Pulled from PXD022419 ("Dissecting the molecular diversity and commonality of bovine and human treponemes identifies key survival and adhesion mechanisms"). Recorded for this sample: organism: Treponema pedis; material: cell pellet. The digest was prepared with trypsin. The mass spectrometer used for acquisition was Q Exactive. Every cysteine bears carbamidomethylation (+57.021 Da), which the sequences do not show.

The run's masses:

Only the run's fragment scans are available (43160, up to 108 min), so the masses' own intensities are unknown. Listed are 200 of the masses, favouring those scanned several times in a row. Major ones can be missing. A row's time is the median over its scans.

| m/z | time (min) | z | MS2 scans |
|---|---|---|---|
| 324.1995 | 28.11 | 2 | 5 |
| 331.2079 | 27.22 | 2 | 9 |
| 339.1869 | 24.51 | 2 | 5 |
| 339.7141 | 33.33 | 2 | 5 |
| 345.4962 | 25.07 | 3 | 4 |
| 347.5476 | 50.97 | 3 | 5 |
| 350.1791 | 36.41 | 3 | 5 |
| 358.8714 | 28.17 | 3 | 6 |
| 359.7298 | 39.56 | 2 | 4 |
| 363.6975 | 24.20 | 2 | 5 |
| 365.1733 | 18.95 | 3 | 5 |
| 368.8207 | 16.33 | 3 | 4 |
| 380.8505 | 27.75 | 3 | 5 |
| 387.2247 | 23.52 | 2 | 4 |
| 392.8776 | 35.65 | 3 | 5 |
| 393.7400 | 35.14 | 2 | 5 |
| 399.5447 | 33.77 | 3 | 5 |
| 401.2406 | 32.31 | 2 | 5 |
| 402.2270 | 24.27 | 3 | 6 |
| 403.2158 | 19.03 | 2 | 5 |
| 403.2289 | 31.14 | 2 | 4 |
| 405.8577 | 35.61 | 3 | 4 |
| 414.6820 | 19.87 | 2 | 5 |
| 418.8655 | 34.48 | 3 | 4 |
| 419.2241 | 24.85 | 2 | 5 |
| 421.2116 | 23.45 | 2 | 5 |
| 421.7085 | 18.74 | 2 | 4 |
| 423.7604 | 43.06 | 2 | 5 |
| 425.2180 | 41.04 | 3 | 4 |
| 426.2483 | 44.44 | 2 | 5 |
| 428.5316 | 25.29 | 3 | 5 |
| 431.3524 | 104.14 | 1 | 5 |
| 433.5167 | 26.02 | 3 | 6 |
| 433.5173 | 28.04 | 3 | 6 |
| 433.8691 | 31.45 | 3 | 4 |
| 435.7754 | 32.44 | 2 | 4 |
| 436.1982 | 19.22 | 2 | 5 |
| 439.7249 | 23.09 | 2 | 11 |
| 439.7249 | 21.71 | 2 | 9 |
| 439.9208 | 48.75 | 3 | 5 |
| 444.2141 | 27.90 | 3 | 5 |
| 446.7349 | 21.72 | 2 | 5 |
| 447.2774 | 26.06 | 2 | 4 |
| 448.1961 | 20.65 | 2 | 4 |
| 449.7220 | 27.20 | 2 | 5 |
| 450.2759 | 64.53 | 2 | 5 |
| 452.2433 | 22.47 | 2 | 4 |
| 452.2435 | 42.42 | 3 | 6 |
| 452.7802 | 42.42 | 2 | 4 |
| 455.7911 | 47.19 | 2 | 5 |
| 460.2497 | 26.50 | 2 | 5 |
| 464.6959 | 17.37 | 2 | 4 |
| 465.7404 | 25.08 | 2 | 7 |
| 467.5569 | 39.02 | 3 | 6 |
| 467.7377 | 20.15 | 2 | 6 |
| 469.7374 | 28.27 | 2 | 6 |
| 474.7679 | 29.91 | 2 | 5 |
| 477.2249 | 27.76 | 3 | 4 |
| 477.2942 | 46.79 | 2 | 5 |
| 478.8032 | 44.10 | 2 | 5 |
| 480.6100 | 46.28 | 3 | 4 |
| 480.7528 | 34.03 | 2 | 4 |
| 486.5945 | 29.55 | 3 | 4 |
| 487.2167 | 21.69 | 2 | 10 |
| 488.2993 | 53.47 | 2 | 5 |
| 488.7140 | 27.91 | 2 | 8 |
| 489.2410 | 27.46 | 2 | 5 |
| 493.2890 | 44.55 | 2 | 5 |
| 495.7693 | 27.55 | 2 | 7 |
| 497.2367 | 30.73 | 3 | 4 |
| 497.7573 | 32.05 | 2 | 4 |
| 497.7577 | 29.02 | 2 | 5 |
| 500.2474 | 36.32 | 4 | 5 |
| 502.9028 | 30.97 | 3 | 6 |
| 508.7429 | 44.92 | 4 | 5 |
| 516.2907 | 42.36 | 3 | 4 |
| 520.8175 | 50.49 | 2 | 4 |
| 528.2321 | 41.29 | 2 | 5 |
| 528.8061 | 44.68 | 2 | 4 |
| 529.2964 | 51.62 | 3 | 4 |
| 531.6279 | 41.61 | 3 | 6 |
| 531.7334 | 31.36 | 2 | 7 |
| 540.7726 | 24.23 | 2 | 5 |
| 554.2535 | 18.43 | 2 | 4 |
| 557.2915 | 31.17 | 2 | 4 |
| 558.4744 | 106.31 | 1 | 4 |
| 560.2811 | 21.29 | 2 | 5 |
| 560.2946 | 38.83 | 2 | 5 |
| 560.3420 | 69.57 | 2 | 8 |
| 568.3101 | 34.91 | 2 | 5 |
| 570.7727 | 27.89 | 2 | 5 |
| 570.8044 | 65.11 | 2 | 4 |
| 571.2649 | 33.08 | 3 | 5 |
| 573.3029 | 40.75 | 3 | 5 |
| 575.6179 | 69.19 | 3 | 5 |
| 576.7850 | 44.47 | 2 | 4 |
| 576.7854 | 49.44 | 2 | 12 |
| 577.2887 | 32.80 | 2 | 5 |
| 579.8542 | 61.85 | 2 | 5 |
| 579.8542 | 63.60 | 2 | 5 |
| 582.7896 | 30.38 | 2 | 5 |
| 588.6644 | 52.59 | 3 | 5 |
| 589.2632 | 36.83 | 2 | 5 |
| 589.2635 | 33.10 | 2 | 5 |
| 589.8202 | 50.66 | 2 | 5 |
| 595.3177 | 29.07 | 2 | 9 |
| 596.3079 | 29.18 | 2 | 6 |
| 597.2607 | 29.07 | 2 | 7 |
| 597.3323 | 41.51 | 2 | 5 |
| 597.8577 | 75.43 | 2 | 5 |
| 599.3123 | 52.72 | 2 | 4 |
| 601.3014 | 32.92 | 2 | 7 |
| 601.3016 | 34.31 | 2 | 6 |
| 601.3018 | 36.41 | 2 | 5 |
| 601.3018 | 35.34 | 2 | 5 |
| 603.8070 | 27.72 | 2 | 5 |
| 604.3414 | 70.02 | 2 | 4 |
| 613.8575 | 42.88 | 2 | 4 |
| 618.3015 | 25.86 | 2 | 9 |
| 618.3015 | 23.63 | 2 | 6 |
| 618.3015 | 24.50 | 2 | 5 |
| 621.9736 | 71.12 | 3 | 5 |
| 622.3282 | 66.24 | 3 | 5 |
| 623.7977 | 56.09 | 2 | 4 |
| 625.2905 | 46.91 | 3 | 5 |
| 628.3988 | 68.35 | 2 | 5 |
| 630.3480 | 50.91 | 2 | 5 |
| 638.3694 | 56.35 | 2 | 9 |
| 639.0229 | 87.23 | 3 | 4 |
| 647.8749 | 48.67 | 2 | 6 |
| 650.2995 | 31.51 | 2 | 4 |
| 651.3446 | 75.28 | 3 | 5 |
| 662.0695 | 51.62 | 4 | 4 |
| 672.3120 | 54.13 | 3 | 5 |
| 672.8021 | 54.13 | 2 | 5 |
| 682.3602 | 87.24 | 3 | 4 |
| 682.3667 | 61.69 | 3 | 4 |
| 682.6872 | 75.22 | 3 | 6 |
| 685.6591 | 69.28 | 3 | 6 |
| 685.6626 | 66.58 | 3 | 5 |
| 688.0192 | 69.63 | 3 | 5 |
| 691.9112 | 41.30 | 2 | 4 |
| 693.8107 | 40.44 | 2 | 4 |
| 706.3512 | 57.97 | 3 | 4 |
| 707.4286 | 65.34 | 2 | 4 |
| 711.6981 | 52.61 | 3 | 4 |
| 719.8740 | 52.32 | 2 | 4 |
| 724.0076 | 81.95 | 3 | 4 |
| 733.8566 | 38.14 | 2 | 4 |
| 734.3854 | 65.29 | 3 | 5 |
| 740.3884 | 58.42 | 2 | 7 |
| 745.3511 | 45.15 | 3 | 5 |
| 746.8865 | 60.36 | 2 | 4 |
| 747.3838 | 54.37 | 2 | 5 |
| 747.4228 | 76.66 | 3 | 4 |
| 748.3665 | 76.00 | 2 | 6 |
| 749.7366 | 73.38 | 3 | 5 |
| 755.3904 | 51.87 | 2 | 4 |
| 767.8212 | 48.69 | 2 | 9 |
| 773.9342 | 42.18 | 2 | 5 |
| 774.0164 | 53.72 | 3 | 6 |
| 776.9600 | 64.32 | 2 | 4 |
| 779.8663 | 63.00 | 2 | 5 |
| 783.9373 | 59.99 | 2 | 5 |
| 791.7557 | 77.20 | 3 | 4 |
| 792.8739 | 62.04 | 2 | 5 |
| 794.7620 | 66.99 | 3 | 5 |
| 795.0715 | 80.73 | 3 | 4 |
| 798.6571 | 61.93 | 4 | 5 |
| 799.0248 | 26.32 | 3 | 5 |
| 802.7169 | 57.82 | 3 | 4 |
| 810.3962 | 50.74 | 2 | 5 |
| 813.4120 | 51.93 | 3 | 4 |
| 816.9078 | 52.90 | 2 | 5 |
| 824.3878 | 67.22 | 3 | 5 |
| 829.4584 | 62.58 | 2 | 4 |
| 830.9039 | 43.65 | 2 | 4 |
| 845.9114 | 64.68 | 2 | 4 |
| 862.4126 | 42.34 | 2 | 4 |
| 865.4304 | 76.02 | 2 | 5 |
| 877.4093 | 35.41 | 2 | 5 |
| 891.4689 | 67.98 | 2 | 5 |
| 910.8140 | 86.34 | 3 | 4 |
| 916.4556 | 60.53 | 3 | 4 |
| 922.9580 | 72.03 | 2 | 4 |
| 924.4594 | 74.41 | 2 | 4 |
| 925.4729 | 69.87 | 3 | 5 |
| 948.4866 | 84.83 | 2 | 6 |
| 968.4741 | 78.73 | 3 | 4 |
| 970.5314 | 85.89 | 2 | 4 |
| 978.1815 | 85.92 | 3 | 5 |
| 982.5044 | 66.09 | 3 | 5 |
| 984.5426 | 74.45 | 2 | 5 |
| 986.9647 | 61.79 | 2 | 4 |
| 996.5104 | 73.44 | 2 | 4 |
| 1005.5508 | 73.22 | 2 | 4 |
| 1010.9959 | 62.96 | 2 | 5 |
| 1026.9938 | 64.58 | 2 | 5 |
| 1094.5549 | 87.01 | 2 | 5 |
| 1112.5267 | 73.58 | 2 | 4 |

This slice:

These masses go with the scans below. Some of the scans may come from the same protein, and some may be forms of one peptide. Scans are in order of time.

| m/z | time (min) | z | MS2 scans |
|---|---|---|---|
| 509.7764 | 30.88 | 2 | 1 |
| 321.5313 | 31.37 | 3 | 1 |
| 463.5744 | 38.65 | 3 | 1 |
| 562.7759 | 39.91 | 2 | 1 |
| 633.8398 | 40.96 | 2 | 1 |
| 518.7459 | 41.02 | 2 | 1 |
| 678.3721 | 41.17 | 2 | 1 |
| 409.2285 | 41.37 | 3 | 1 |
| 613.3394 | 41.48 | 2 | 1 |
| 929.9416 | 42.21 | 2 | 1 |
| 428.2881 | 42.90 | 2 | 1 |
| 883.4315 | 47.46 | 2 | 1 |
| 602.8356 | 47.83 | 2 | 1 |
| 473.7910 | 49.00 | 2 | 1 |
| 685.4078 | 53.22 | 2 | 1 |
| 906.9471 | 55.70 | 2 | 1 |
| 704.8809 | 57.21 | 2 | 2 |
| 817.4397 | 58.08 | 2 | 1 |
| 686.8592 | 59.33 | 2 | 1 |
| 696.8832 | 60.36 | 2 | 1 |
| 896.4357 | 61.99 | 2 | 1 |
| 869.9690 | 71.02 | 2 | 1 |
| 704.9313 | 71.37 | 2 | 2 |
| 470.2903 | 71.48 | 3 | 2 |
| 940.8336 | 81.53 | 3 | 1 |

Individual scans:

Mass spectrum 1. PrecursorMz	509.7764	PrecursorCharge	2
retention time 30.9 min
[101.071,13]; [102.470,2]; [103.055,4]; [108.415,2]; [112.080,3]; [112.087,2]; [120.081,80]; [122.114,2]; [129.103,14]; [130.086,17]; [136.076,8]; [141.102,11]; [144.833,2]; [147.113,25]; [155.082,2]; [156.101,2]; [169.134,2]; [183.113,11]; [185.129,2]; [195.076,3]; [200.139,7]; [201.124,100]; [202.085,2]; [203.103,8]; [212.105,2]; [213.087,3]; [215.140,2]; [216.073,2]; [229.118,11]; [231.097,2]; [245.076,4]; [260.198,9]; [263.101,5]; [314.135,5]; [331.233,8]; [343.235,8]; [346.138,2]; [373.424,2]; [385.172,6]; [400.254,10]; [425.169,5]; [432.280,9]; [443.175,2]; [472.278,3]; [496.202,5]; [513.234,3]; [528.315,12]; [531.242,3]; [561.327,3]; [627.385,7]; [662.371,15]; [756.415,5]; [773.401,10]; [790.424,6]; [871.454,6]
Leading candidate: DLQTETALK - 0.99
From: Uncharacterized protein (TPE_0893, S6A885, Treponema pedis)
Assigned peaks: y1 (147.113); y2 (260.198); y3 (331.233); y4 (432.280); y5 (561.327); y6 (662.371); y7 (790.424); b2 (229.118); y1-18 (129.103); y1-17 (130.086); y7-17 (773.401); a2 (201.124); int AL (185.129); int TE-28 (203.103); int TE-18 (213.087); int TE (231.097); imm Q (101.071)

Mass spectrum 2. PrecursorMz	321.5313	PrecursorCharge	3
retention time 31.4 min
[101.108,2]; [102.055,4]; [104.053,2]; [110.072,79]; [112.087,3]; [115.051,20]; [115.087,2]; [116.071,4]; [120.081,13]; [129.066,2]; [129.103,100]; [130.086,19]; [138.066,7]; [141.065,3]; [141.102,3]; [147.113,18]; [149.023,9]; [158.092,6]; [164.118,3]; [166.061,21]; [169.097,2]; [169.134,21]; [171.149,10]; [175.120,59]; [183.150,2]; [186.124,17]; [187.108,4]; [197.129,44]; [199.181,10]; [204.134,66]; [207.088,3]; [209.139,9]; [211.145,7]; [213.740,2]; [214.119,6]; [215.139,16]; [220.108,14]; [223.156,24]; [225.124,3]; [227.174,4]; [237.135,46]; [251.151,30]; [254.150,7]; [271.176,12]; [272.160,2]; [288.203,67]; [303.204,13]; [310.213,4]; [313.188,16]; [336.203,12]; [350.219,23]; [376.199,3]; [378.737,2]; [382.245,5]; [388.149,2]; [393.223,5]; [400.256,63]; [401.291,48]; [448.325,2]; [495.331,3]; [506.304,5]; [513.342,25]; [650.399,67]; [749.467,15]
Leading candidate: GGVVHLPVGK - 0.99
From: Large ribosomal subunit protein uL1 (rplA, S6A2T1, Treponema pedis)
Assigned peaks: y1 (147.113); y2 (204.134); y3 (303.204); y4 (400.256); y5 (513.342); y6 (650.399); y7 (749.467); b2 (115.051); b3 (214.119); b4 (313.188); y1-18 (129.103); y1-17 (130.086); y2-17 (187.108); y4-18 (382.245); a3 (186.124); int PVG (254.150); int LPV (310.213); int VVH (336.203); int VHL (350.219); int GVVH (393.223); imm K (101.108); imm H (110.072)

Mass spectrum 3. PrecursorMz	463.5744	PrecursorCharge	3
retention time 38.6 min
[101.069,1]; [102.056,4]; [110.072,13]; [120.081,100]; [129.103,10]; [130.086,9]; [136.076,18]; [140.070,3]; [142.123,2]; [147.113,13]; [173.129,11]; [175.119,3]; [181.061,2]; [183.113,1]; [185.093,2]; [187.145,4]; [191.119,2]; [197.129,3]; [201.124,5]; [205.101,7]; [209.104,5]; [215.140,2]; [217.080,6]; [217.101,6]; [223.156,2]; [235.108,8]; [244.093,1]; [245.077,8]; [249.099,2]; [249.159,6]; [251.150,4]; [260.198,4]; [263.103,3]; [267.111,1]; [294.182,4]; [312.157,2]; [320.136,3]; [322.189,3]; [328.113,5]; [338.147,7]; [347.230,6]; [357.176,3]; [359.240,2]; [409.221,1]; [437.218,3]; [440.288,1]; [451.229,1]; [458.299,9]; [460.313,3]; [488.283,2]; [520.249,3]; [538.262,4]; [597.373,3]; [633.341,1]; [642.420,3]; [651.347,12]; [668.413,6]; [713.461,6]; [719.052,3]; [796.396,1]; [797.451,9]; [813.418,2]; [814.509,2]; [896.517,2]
Leading candidate: FDETVEAHISLK - 0.99
From: Large ribosomal subunit protein uL1 (rplA, S6A2T1, Treponema pedis)
Assigned peaks: y1 (147.113); y2 (260.198); y3 (347.230); y4 (460.313); y5 (597.373); y6 (668.413); y7 (797.451); y8 (896.517); b2 (263.103); y1-18 (129.103); y1-17 (130.086); a2 (235.108); int TV-28 (173.129); int TV-18 (183.113); int TV (201.124); int AH (209.104); int HI-28 (223.156); int DE (245.077); int HI (251.150); int EAH-18 (320.136); int AHI (322.189); int EAH (338.147); int AHIS (409.221); int VEAH (437.218); int EAHI (451.229); imm E (102.056); imm H (110.072); imm F (120.081)
Looks chimeric with: ITAALPTIK (2+, m/z 464.30): b2 (215.140); y4 (458.299); y6 (642.420); y7 (713.461); y8 (814.509)

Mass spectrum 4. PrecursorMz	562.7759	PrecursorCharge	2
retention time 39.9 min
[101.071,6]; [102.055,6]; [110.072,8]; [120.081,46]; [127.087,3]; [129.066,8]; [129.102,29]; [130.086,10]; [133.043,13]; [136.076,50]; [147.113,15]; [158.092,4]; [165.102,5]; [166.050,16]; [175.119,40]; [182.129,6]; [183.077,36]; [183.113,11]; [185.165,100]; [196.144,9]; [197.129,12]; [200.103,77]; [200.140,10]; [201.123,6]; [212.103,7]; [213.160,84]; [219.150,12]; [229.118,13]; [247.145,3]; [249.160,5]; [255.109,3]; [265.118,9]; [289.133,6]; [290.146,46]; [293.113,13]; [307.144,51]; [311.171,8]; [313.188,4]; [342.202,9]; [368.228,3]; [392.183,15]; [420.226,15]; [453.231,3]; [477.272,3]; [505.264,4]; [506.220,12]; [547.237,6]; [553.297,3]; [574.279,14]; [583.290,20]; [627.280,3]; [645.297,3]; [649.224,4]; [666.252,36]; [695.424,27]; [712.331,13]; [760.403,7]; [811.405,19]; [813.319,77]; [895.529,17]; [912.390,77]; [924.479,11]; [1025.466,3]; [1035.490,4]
Leading candidate: VLVFCTDDR - 0.99
From: Large ribosomal subunit protein uL1 (rplA, S6A2T1, Treponema pedis)
Assigned peaks: y1 (175.119); y2 (290.146); y4 (506.220); y5 (666.252); y6 (813.319); y7 (912.390); y8 (1025.466); b2 (213.160); y1-17 (158.092); y5-17 (649.224); a2 (185.165); int VF-28 (219.150); int VF (247.145); imm F (120.081); imm C(cam) (133.043)
Looks chimeric with: AQIVEYLCK (2+, m/z 562.30): y1 (147.113); b2 (200.103); y2 (307.144); b3 (313.188); y3 (420.226); y4 (583.290); y5 (712.331); y6 (811.405)

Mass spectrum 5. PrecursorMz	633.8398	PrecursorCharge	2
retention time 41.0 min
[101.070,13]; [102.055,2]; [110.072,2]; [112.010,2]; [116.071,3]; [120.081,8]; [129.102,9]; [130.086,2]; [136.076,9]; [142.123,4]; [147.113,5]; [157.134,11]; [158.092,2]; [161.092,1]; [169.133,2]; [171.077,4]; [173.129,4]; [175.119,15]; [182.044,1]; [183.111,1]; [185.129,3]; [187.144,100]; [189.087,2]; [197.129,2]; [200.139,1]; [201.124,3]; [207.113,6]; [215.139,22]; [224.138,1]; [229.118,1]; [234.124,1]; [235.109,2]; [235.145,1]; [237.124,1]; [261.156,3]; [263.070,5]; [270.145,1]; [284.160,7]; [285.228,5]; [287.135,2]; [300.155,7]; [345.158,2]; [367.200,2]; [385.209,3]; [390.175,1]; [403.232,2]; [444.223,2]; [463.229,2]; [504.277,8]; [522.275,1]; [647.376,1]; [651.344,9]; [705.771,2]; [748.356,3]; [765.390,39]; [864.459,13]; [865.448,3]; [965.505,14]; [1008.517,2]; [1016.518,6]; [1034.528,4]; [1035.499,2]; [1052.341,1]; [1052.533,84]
Leading candidate: TLSTVNFTVER - 0.99
From: Uncharacterized protein (TPE_0893, S6A885, Treponema pedis)
Assigned peaks: y1 (175.119); y3 (403.232); y4 (504.277); y5 (651.344); y6 (765.390); y8 (965.505); y9 (1052.533); b2 (215.139); b8 (864.459); y1-17 (158.092); y2-17 (287.135); y6-17 (748.356); y9-18 (1034.528); y9-17 (1035.499); b2-18 (197.129); b3-18 (284.160); b4-18 (385.209); a2 (187.144); int ST-28 (161.092); int ST-18 (171.077); int LS-28 (173.129); int LS-18 (183.111); int ST (189.087); int LS (201.124); int VE (229.118); imm E (102.055); imm F (120.081)

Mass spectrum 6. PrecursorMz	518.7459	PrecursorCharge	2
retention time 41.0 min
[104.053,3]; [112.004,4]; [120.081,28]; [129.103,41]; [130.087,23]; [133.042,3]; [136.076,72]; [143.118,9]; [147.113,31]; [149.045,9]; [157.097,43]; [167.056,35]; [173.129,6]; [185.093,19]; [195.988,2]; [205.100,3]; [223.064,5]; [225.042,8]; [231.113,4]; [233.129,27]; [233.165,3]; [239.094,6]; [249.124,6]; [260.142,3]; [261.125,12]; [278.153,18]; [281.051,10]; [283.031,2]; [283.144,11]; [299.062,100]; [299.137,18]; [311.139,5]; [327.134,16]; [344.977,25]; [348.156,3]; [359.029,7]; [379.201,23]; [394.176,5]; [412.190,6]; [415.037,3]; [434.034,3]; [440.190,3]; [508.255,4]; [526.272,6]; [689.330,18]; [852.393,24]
Leading candidate: SPYYFTMK - 0.99
From: Uncharacterized protein (TPE_0893, S6A885, Treponema pedis)
Assigned peaks: y1 (147.113); y2 (278.153); y3 (379.201); y4 (526.272); y5 (689.330); y6 (852.393); b2 (185.093); b3 (348.156); y1-18 (129.103); y1-17 (130.087); y2-18 (260.142); y2-17 (261.125); y4-18 (508.255); a2 (157.097); int FT-18 (231.113); int FT (249.124); int YF-28 (283.144); int YY-28 (299.137); int YF (311.139); int YY (327.134); int YFT-18 (394.176); int YFT (412.190); imm M (104.053); imm F (120.081); imm Y (136.076)

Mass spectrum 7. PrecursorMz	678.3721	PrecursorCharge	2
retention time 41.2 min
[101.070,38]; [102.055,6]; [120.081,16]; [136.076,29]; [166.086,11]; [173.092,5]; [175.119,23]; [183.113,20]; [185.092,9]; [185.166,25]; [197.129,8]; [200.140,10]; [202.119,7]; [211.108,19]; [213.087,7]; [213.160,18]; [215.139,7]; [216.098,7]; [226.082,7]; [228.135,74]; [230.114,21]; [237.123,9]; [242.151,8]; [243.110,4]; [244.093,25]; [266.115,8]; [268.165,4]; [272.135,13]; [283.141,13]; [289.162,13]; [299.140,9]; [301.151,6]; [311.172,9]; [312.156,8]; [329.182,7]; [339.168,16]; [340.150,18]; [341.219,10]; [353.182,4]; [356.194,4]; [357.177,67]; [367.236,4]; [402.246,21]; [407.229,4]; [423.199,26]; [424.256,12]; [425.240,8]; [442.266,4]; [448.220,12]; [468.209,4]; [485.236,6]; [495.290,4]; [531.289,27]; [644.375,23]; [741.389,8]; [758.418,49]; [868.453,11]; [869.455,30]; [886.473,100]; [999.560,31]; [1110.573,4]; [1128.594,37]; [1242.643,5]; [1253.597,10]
Leading candidate: LNEIQNLEINR - 0.99
From: Uncharacterized protein (TPE_0893, S6A885, Treponema pedis)
Assigned peaks: y1 (175.119); y2 (289.162); y3 (402.246); y4 (531.289); y5 (644.375); y6 (758.418); y7 (886.473); y8 (999.560); y9 (1128.594); y10 (1242.643); b2 (228.135); b3 (357.177); y2-17 (272.135); y6-17 (741.389); y7-17 (869.455); b2-17 (211.108); b3-18 (339.168); b3-17 (340.150); a2 (200.140); a3 (329.182); int NE-28 (216.098); int NE-18 (226.082); int IQ (242.151); int QN (243.110); int NE (244.093); int IQN (356.194); int NEIQ (485.236); imm Q (101.070); imm E (102.055)

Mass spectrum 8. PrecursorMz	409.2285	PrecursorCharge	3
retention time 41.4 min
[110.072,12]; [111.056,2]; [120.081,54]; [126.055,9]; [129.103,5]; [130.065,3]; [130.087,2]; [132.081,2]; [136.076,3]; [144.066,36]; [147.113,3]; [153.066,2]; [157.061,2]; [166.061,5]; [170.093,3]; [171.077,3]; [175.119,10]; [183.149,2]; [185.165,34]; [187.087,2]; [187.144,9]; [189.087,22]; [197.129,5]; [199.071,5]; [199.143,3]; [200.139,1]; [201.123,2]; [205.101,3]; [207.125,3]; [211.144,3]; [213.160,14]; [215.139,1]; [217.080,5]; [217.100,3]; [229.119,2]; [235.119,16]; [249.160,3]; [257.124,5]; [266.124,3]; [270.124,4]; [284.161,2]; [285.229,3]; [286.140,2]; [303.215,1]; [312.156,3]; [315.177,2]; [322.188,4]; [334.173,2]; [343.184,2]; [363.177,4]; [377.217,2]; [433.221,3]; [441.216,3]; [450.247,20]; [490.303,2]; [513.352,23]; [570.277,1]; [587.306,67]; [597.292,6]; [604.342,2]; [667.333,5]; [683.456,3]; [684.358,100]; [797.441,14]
Leading candidate: DTLVLPHQFR - 0.99
From: Large ribosomal subunit protein uL1 (rplA, S6A2T1, Treponema pedis)
Assigned peaks: y1 (175.119); y2 (322.188); y3 (450.247); y4 (587.306); y5 (684.358); y6 (797.441); b2 (217.080); y3-17 (433.221); y4-17 (570.277); y5-17 (667.333); y5-17^2+ (334.173); b2-18 (199.071); b3-18 (312.156); a2 (189.087); int LP-28 (183.149); int LV-28 (185.165); int TL-28 (187.144); int TL-18 (197.129); int PH-28 (207.125); int LP (211.144); int LV (213.160); int TL (215.139); int PH (235.119); int HQ (266.124); int PHQ (363.177); imm H (110.072); imm F (120.081)

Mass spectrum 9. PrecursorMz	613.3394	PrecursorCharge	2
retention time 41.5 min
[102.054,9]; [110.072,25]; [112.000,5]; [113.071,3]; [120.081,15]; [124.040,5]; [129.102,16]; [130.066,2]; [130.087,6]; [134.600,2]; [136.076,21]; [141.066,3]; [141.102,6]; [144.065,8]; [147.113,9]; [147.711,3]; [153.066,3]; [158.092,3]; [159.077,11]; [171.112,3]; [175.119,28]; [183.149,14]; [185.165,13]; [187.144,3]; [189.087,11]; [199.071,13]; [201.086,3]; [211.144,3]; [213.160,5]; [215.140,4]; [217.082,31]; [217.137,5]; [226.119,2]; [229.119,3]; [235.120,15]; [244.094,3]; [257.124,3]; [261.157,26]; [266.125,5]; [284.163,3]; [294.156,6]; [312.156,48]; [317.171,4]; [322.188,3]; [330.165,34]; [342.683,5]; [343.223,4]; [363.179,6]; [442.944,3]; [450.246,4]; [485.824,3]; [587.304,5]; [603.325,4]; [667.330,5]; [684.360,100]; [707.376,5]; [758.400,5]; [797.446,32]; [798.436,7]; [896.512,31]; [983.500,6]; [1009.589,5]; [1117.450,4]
The same neutral mass as scan 8, at another charge and at about the same time. The peaks in common include scan 8's b2, y1, y2, y3, y4, y5 and y6.
Leading candidate: DTLVLPHQFR - 0.99
From: Large ribosomal subunit protein uL1 (rplA, S6A2T1, Treponema pedis)
Assigned peaks: y1 (175.119); y2 (322.188); y3 (450.246); y4 (587.304); y5 (684.360); y5^2+ (342.683); y6 (797.446); y7 (896.512); y8 (1009.589); b2 (217.082); b3 (330.165); y1-17 (158.092); y5-17 (667.330); b2-18 (199.071); b3-18 (312.156); a2 (189.087); int LP-28 (183.149); int LV-28 (185.165); int TL-28 (187.144); int LP (211.144); int LV (213.160); int TL (215.140); int PH (235.120); int HQ (266.125); int PHQ (363.179); imm H (110.072); imm F (120.081)

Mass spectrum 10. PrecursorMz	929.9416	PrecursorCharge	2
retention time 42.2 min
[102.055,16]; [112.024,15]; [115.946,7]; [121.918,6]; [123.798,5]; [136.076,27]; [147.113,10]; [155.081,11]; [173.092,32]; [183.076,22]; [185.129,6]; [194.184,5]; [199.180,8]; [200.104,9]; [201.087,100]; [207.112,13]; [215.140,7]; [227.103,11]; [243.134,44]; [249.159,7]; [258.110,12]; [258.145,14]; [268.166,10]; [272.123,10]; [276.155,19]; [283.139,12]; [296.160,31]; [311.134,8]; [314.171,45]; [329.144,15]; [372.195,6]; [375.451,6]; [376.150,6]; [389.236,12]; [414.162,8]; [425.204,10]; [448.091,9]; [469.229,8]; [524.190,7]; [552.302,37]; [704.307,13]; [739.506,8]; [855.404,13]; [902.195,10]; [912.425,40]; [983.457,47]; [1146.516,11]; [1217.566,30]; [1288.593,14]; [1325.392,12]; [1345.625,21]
Leading candidate: EALEAGAAYAGSSEYIEK - 0.99
From: Large ribosomal subunit protein uL1 (rplA, S6A2T1, Treponema pedis)
Assigned peaks: y1 (147.113); y2 (276.155); y3 (389.236); y4 (552.302); y7 (855.404); y8 (912.425); y9 (983.457); y10 (1146.516); y11 (1217.566); y12 (1288.593); y13 (1345.625); b2 (201.087); b3 (314.171); y2-18 (258.145); b2-18 (183.076); b3-18 (296.160); b4-18 (425.204); a1 (102.055); a2 (173.092); int AL (185.129); int AGA (200.104); int LE-28 (215.140); int LE (243.134); int EAG (258.110); int EAGA (329.144); imm Y (136.076)

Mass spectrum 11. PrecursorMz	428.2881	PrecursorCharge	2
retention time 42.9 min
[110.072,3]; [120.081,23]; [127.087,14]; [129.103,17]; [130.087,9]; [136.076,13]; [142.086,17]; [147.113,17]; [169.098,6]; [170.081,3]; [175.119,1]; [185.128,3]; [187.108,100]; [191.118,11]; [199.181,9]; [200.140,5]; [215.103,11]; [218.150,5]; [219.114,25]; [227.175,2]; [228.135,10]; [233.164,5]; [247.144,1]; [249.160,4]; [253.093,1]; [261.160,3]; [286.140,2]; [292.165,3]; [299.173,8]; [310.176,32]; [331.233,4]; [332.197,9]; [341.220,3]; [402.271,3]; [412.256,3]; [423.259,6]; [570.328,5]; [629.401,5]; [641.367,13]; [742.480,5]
Leading candidate: ILNLALAK - 0.90
From: Uncharacterized protein (TPE_0893, S6A885, Treponema pedis)
Assigned peaks: y1 (147.113); y2 (218.150); y3 (331.233); y4 (402.271); y6 (629.401); y7 (742.480); b2 (227.175); b3 (341.220); y1-18 (129.103); y1-17 (130.087); y2-18 (200.140); a2 (199.181)
Looks chimeric with: DVAFIYK (2+, m/z 428.24): b2 (215.103); b3 (286.140); y2 (310.176); y3 (423.259); y4 (570.328); y5 (641.367)

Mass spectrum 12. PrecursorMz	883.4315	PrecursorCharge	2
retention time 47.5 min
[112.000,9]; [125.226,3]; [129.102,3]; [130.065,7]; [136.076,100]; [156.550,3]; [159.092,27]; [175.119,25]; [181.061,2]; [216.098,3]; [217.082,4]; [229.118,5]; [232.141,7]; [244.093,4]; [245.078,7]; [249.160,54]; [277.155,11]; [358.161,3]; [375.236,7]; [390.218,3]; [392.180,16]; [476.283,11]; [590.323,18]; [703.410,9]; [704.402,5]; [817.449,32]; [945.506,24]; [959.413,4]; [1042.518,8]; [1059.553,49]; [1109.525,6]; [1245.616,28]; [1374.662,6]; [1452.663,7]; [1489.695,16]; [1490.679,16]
Leading candidate: YLDEWNQNLNTTVR - 0.99
From: Uncharacterized protein (TPE_0893, S6A885, Treponema pedis)
Assigned peaks: y1 (175.119); y3 (375.236); y4 (476.283); y5 (590.323); y6 (703.410); y7 (817.449); y8 (945.506); y9 (1059.553); y10 (1245.616); y11 (1374.662); y12 (1489.695); b2 (277.155); b3 (392.180); y9-17 (1042.518); a2 (249.160); int NT (216.098); int DE-28 (217.082); int LD (229.118); int DE (245.078); int LDE (358.161); imm Y (136.076); imm W (159.092)

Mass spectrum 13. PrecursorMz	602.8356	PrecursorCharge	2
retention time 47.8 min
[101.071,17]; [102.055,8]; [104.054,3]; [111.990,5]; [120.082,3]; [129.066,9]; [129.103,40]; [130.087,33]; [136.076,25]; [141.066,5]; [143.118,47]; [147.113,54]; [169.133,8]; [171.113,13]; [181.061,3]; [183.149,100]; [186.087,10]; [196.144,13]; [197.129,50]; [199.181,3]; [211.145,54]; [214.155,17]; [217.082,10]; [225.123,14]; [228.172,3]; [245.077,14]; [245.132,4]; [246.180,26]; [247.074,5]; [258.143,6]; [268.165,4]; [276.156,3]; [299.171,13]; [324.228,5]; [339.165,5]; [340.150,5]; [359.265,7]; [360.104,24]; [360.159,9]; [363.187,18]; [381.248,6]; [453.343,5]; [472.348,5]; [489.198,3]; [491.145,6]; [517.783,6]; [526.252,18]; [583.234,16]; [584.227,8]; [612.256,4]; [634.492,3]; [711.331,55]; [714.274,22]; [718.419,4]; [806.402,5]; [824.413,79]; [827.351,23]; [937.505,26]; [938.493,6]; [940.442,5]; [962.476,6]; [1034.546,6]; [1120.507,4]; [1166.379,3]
Leading candidate: GIPLLGQYSEK - 0.99
From: Uncharacterized protein (TPE_0893, S6A885, Treponema pedis)
Assigned peaks: y1 (147.113); y2 (276.156); y3 (363.187); y4 (526.252); y6 (711.331); y7 (824.413); y8 (937.505); y9 (1034.546); y9^2+ (517.783); b2 (171.113); b3 (268.165); b4 (381.248); y1-18 (129.103); y1-17 (130.087); y2-18 (258.143); y7-18 (806.402); a2 (143.118); int LGQ (299.171); int IPL (324.228); imm Q (101.071); imm E (102.055); imm Y (136.076)

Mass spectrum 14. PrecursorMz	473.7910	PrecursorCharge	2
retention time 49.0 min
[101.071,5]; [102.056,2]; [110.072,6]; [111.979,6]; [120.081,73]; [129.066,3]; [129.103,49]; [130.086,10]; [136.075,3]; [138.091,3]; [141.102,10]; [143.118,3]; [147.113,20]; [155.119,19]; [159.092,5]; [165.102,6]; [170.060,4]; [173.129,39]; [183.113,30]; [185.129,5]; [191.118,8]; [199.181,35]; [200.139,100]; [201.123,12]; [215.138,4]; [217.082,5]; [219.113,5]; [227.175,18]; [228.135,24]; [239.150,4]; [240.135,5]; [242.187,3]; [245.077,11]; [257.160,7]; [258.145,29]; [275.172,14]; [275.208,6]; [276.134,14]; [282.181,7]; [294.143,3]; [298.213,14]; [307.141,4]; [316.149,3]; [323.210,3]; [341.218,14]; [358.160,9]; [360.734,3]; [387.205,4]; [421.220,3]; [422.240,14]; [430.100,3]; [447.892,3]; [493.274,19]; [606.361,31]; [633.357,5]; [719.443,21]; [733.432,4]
Leading candidate: NLLLAFQK - 0.99
From: Uncharacterized protein (TPE_0893, S6A885, Treponema pedis)
Assigned peaks: y1 (147.113); y2 (275.172); y3 (422.240); y4 (493.274); y5 (606.361); y6 (719.443); b2 (228.135); b3 (341.218); y1-18 (129.103); y1-17 (130.086); y2-18 (257.160); y2-17 (258.145); b3-18 (323.210); a2 (200.139); int LA (185.129); int AF-28 (191.118); int LL-28 (199.181); int AF (219.113); int LL (227.175); int FQ (276.134); int LLA (298.213); imm Q (101.071); imm F (120.081)

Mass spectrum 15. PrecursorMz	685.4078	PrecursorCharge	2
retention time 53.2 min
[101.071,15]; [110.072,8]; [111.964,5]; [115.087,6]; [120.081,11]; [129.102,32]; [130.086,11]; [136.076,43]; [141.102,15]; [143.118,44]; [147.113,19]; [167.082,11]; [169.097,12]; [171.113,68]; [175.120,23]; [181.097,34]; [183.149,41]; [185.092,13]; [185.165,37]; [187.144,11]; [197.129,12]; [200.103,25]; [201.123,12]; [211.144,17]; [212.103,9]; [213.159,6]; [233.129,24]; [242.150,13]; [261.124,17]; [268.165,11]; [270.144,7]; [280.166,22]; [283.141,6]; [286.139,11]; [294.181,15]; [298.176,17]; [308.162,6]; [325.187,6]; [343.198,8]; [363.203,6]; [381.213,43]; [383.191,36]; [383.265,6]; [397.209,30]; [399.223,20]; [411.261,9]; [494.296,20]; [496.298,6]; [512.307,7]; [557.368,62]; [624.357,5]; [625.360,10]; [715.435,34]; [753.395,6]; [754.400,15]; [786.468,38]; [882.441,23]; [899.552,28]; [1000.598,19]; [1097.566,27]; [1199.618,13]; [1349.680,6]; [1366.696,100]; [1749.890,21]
Leading candidate: GLAQTLAGTPSLLK - 0.99
From: Uncharacterized protein (TPE_0893, S6A885, Treponema pedis)
Assigned peaks: y1 (147.113); y5 (557.368); y7 (715.435); y8 (786.468); y9 (899.552); y10 (1000.598); b2 (171.113); b3 (242.150); y1-18 (129.102); y1-17 (130.086); a2 (143.118); int PSL-18 (280.166); int TPS (286.139); int PSL (298.176); int QTL-18 (325.187); int QTL (343.198); int TPSL (399.223); imm Q (101.071)
Looks chimeric with: IVPTISIPYPLGDPATSKEEQHALR (4+, m/z 683.87): y1 (175.120); b2 (213.159); b4 (411.261); y4 (496.298); y5 (624.357); y6 (753.395); y7 (882.441); y9 (1097.566)

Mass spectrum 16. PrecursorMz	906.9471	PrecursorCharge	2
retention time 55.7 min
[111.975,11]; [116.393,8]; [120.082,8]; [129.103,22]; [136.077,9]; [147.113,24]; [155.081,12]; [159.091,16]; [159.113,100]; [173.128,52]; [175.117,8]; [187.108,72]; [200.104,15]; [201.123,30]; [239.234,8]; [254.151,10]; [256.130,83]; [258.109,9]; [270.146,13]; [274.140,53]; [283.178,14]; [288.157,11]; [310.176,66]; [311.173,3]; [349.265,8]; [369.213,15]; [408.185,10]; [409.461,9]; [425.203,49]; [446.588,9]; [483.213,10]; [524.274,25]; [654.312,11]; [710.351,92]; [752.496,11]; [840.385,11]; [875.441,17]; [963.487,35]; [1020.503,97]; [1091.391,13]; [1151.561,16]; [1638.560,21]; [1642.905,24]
Leading candidate: SVSISSTMGPGVWVDYK - 0.99
From: Large ribosomal subunit protein uL1 (rplA, S6A2T1, Treponema pedis)
Assigned peaks: y1 (147.113); y2 (310.176); y3 (425.203); y4 (524.274); y5 (710.351); y8 (963.487); y9 (1020.503); y10 (1151.561); b2 (187.108); b3 (274.140); y1-18 (129.103); b3-18 (256.130); b4-18 (369.213); a2 (159.113); int GP (155.081); int SI-28 (173.128); int SI (201.123); int PGV (254.151); int SIS-18 (270.146); int SIS (288.157); int GPGV (311.173); imm Y (136.077); imm W (159.091)

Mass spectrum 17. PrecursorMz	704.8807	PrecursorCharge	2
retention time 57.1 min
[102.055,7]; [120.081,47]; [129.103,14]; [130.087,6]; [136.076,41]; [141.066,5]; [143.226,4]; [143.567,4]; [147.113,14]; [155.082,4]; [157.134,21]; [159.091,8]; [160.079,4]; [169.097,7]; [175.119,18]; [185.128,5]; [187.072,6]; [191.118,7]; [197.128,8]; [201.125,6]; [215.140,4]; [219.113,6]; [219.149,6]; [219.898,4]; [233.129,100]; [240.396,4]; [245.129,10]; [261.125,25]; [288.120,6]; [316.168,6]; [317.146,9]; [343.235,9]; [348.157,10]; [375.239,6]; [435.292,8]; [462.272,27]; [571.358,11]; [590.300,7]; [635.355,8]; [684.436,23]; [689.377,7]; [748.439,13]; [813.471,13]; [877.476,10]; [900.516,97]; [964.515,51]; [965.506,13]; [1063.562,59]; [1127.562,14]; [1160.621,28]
Leading candidate: IAPYSEILM(ox)LSR - 0.99
From: Uncharacterized protein (TPE_0893, S6A885, Treponema pedis)
Assigned peaks: y1 (175.119); y3 (375.239); y5 (635.355); y6 (748.439); y7 (877.476); y8 (964.515); b2 (185.128); y5-64 (571.358); y6-64 (684.436); y8-64 (900.516); a2 (157.134); int PYS (348.157); imm E (102.055); imm Y (136.076)

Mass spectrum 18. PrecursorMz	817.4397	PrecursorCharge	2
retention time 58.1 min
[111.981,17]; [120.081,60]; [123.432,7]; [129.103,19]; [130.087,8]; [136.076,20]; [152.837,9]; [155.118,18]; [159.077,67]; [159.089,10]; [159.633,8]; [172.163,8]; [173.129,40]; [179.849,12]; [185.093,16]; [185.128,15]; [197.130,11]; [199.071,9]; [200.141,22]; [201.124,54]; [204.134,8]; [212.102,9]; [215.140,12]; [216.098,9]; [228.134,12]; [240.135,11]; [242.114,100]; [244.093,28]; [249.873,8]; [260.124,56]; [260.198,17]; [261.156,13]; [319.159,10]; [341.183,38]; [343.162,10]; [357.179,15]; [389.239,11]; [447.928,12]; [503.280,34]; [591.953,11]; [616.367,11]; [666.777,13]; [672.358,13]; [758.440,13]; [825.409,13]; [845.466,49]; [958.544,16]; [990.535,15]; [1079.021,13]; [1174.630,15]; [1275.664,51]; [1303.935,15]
Leading candidate: TGTVTTDISAAINELK - 0.99
From: Large ribosomal subunit protein uL1 (rplA, S6A2T1, Treponema pedis)
Assigned peaks: y2 (260.198); y3 (389.239); y4 (503.280); y5 (616.367); y7 (758.440); y8 (845.466); y9 (958.544); y11 (1174.630); y12 (1275.664); b2 (159.077); b3 (260.124); y1-18 (129.103); y1-17 (130.087); b3-18 (242.114); b4-18 (341.183); int TV-28 (173.129); int AI (185.128); int IN-28 (200.141); int TV (201.124); int NE-28 (216.098); int IN (228.134); int NE (244.093); int INE (357.179)

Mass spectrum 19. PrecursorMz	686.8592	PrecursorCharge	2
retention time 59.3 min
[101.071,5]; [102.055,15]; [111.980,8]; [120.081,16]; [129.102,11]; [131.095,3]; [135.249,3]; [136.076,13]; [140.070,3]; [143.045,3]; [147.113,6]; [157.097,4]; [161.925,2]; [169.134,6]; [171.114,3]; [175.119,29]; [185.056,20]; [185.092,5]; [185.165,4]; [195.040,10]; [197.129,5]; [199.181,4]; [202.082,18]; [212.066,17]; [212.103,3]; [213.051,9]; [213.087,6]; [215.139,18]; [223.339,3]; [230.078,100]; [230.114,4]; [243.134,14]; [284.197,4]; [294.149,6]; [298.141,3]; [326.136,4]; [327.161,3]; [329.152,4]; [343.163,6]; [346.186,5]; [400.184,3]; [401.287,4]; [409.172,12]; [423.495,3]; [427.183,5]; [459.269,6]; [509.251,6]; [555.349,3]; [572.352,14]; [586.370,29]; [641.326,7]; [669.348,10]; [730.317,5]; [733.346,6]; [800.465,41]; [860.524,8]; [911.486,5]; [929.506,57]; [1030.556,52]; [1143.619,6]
Leading candidate: DNLTEDVNALIR - 0.99
From: Uncharacterized protein (TPE_0893, S6A885, Treponema pedis)
Assigned peaks: y1 (175.119); y3 (401.287); y5 (586.370); y7 (800.465); y8 (929.506); y9 (1030.556); b2 (230.078); b3 (343.163); b2-18 (212.066); b2-17 (213.051); b3-17 (326.136); b4-17 (427.183); a2 (202.082); int LT-18 (197.129); int LT (215.139); int DVNA (400.184); imm E (102.055)

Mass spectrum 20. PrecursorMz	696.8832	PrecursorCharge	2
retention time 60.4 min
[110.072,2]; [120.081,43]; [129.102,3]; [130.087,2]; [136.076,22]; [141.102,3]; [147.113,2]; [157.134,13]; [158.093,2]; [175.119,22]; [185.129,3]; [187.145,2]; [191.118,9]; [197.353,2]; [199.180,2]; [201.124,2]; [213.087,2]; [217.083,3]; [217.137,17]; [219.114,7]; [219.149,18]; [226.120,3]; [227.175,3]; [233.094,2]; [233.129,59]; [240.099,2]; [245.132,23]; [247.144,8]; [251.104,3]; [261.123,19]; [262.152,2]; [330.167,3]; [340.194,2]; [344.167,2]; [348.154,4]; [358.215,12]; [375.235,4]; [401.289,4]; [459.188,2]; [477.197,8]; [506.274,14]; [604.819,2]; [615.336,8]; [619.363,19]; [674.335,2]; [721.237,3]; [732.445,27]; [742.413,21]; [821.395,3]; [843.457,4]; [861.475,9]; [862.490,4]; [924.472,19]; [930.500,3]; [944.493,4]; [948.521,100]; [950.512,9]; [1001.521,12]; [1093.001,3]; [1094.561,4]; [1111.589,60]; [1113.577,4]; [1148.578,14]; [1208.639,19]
Compared with scan 17, the neutral mass is about 16.00 Da lighter. Shared peaks include that scan's b2, y1 and y3. Shifted by that mass: that scan's y5 to 619.363, y6 to 732.445, y8 to 948.521.
Leading candidate: IAPYSEILMLSR - 0.99
From: Uncharacterized protein (TPE_0893, S6A885, Treponema pedis)
Assigned peaks: y1 (175.119); y2 (262.152); y3 (375.235); y4 (506.274); y5 (619.363); y6 (732.445); y8 (948.521); y9 (1111.589); y10 (1208.639); y10^2+ (604.819); b2 (185.129); y1-17 (158.093); y3-17 (358.215); y8-18 (930.500); y9-17 (1094.561); a2 (157.134); int IL-28 (199.180); int LS (201.124); int SE (217.083); int LM-28 (217.137); int IL (227.175); int YS-18 (233.094); int PY-28 (233.129); int LM (245.132); int YS (251.104); int PY (261.123); int SEI (330.167); int PYS (348.154); int PYSE (477.197); imm Y (136.076)

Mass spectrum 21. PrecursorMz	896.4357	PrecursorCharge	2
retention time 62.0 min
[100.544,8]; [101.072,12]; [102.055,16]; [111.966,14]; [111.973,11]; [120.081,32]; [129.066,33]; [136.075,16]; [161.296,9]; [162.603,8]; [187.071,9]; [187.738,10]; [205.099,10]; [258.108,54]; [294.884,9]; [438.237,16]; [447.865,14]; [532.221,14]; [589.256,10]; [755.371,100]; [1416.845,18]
Leading candidate: GAEVFGFTDLPGYGYAK - 0.90
From: Probable GTP-binding protein EngB (engB, S5ZST1, Treponema pedis)
Assigned peaks: y4 (438.237); y7 (755.371); b2 (129.066); b3 (258.108); a2 (101.072); int FG (205.099); imm E (102.055); imm F (120.081); imm Y (136.075)

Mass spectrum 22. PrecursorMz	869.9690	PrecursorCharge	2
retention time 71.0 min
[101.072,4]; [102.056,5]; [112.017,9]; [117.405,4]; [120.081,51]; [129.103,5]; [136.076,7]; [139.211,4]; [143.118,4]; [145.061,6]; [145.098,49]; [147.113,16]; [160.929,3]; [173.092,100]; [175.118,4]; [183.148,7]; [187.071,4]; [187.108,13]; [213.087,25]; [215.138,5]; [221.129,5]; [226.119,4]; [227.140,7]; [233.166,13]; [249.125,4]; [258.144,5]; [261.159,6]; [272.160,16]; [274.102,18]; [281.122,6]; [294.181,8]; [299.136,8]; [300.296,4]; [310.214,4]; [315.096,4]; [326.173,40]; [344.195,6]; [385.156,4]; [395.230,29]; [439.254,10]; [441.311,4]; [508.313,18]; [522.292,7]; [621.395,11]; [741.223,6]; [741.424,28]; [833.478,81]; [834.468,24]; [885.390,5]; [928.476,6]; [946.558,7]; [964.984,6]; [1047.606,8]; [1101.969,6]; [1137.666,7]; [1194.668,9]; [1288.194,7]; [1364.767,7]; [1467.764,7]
Leading candidate: TAVSGEFTLPDILTFK - 0.99
From: Uncharacterized protein (TPE_0893, S6A885, Treponema pedis)
Assigned peaks: y1 (147.113); y2 (294.181); y3 (395.230); y4 (508.313); y5 (621.395); y7 (833.478); y8 (946.558); y9 (1047.606); y10 (1194.668); y13 (1467.764); b2 (173.092); b3 (272.160); y1-18 (129.103); a2 (145.098); int SG (145.061); int GE (187.071); int VS (187.108); int PD (213.087); int TL (215.138); int FT-28 (221.129); int FT (249.125); int AVS (258.144); int SGE (274.102); int LPD (326.173); int LPDI (439.254); imm E (102.056); imm F (120.081)

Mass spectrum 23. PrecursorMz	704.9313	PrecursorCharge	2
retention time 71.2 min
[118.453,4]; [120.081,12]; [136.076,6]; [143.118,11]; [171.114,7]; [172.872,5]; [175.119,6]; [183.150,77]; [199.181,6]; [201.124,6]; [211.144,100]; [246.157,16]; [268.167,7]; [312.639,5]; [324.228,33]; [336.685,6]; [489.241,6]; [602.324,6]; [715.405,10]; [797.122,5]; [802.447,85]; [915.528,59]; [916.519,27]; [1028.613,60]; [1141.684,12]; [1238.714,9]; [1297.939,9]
Leading candidate: AVPLIISLINEAR - 0.99
From: Uncharacterized protein (TPE_0893, S6A885, Treponema pedis)
Assigned peaks: y1 (175.119); y2 (246.157); y4 (489.241); y5 (602.324); y6 (715.405); y7 (802.447); y8 (915.528); y9 (1028.613); y10 (1141.684); b2 (171.114); b3 (268.167); a2 (143.118); int PL-28 (183.150); int IS (201.124); int PL (211.144); int PLI (324.228)

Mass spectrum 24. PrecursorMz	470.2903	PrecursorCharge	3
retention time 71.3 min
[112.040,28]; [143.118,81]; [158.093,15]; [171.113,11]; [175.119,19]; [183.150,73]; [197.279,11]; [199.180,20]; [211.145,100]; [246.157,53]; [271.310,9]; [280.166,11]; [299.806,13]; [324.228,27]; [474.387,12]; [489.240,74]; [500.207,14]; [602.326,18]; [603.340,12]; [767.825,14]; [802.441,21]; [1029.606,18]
Same neutral mass as scan 23, in a different charge state and at about the same time. Shared peaks include scan 23's b2, y1, y2, y4, y5 and y7.
Leading candidate: AVPLIISLINEAR - 0.99
From: Uncharacterized protein (TPE_0893, S6A885, Treponema pedis)
Assigned peaks: y1 (175.119); y2 (246.157); y4 (489.240); y5 (602.326); y7 (802.441); b2 (171.113); y1-17 (158.093); a2 (143.118); int PL-28 (183.150); int PL (211.145); int PLI (324.228)

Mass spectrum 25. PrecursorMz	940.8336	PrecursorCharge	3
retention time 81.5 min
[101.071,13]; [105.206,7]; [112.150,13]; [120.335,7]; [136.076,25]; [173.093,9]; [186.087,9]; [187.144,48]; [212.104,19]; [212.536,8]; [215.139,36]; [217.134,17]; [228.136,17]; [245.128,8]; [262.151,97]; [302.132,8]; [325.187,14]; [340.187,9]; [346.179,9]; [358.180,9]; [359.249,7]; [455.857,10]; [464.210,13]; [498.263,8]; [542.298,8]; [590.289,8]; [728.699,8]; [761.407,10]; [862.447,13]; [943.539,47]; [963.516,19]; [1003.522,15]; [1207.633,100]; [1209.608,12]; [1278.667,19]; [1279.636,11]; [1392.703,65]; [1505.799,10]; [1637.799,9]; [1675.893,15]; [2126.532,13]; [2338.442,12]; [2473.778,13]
Leading candidate: TITAEAAPNLYGLLNAPFTTALLSDSR - 0.90
From: Uncharacterized protein (TPE_0893, S6A885, Treponema pedis)
Assigned peaks: y2 (262.151); y4 (464.210); y7 (761.407); y8 (862.447); y9 (963.516); y11 (1207.633); y12 (1278.667); y13 (1392.703); y14 (1505.799); y16 (1675.893); b2 (215.139); y2-17 (245.128); b5-18 (498.263); a2 (187.144); int TA (173.093); int NA (186.087); int PN (212.104); int NL (228.136); int TAE (302.132); int PNL (325.187); int PFT (346.179); imm Y (136.076)

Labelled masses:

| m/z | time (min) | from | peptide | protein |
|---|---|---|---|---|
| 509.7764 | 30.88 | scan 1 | DLQTETALK | Uncharacterized protein (S6A885) |
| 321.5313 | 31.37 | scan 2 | GGVVHLPVGK | rplA |
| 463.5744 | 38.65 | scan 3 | FDETVEAHISLK | rplA |
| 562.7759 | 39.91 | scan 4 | VLVFCTDDR | rplA |
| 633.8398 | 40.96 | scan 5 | TLSTVNFTVER | Uncharacterized protein (S6A885) |
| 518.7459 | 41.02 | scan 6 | SPYYFTMK | Uncharacterized protein (S6A885) |
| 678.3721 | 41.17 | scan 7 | LNEIQNLEINR | Uncharacterized protein (S6A885) |
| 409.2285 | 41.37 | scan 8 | DTLVLPHQFR | rplA |
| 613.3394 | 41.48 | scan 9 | DTLVLPHQFR | rplA |
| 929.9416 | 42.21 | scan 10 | EALEAGAAYAGSSEYIEK | rplA |
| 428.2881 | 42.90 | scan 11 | ILNLALAK | Uncharacterized protein (S6A885) |
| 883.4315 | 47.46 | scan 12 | YLDEWNQNLNTTVR | Uncharacterized protein (S6A885) |
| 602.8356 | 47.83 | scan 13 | GIPLLGQYSEK | Uncharacterized protein (S6A885) |
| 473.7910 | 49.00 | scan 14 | NLLLAFQK | Uncharacterized protein (S6A885) |
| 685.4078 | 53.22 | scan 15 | GLAQTLAGTPSLLK | Uncharacterized protein (S6A885) |
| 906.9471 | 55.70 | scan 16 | SVSISSTMGPGVWVDYK | rplA |
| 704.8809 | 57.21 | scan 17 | IAPYSEILM(ox)LSR | Uncharacterized protein (S6A885) |
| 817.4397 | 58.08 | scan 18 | TGTVTTDISAAINELK | rplA |
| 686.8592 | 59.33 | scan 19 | DNLTEDVNALIR | Uncharacterized protein (S6A885) |
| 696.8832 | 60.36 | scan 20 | IAPYSEILMLSR | Uncharacterized protein (S6A885) |
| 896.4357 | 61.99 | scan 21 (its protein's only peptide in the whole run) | GAEVFGFTDLPGYGYAK | engB (rests on one peptide) |
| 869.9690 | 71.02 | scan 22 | TAVSGEFTLPDILTFK | Uncharacterized protein (S6A885) |
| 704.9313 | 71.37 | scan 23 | AVPLIISLINEAR | Uncharacterized protein (S6A885) |
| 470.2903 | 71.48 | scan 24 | AVPLIISLINEAR | Uncharacterized protein (S6A885) |
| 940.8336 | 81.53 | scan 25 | TITAEAAPNLYGLLNAPFTTALLSDSR | Uncharacterized protein (S6A885) |

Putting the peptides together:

- Scans 1, 5, 6, 7, 11, 12, 13, 14, 15, 17, 19, 20, 22, 23, 24 and 25: 14 peptides of Uncharacterized protein (TPE_0893, S6A885, Treponema pedis). These scans cover residues 155-162, 264-288, 298-308, 318-333, 347-359, 395-432, 439-450, 531-556, 565-575 and 578-591 of its 614 residues.
- Scans 2, 3, 4, 8, 9, 10, 16 and 18: 7 peptides of Large ribosomal subunit protein uL1 (rplA, S6A2T1, Treponema pedis). These scans cover residues 37-48, 57-66, 71-79, 82-99, 138-153, 164-173 and 207-223 of its 226 residues.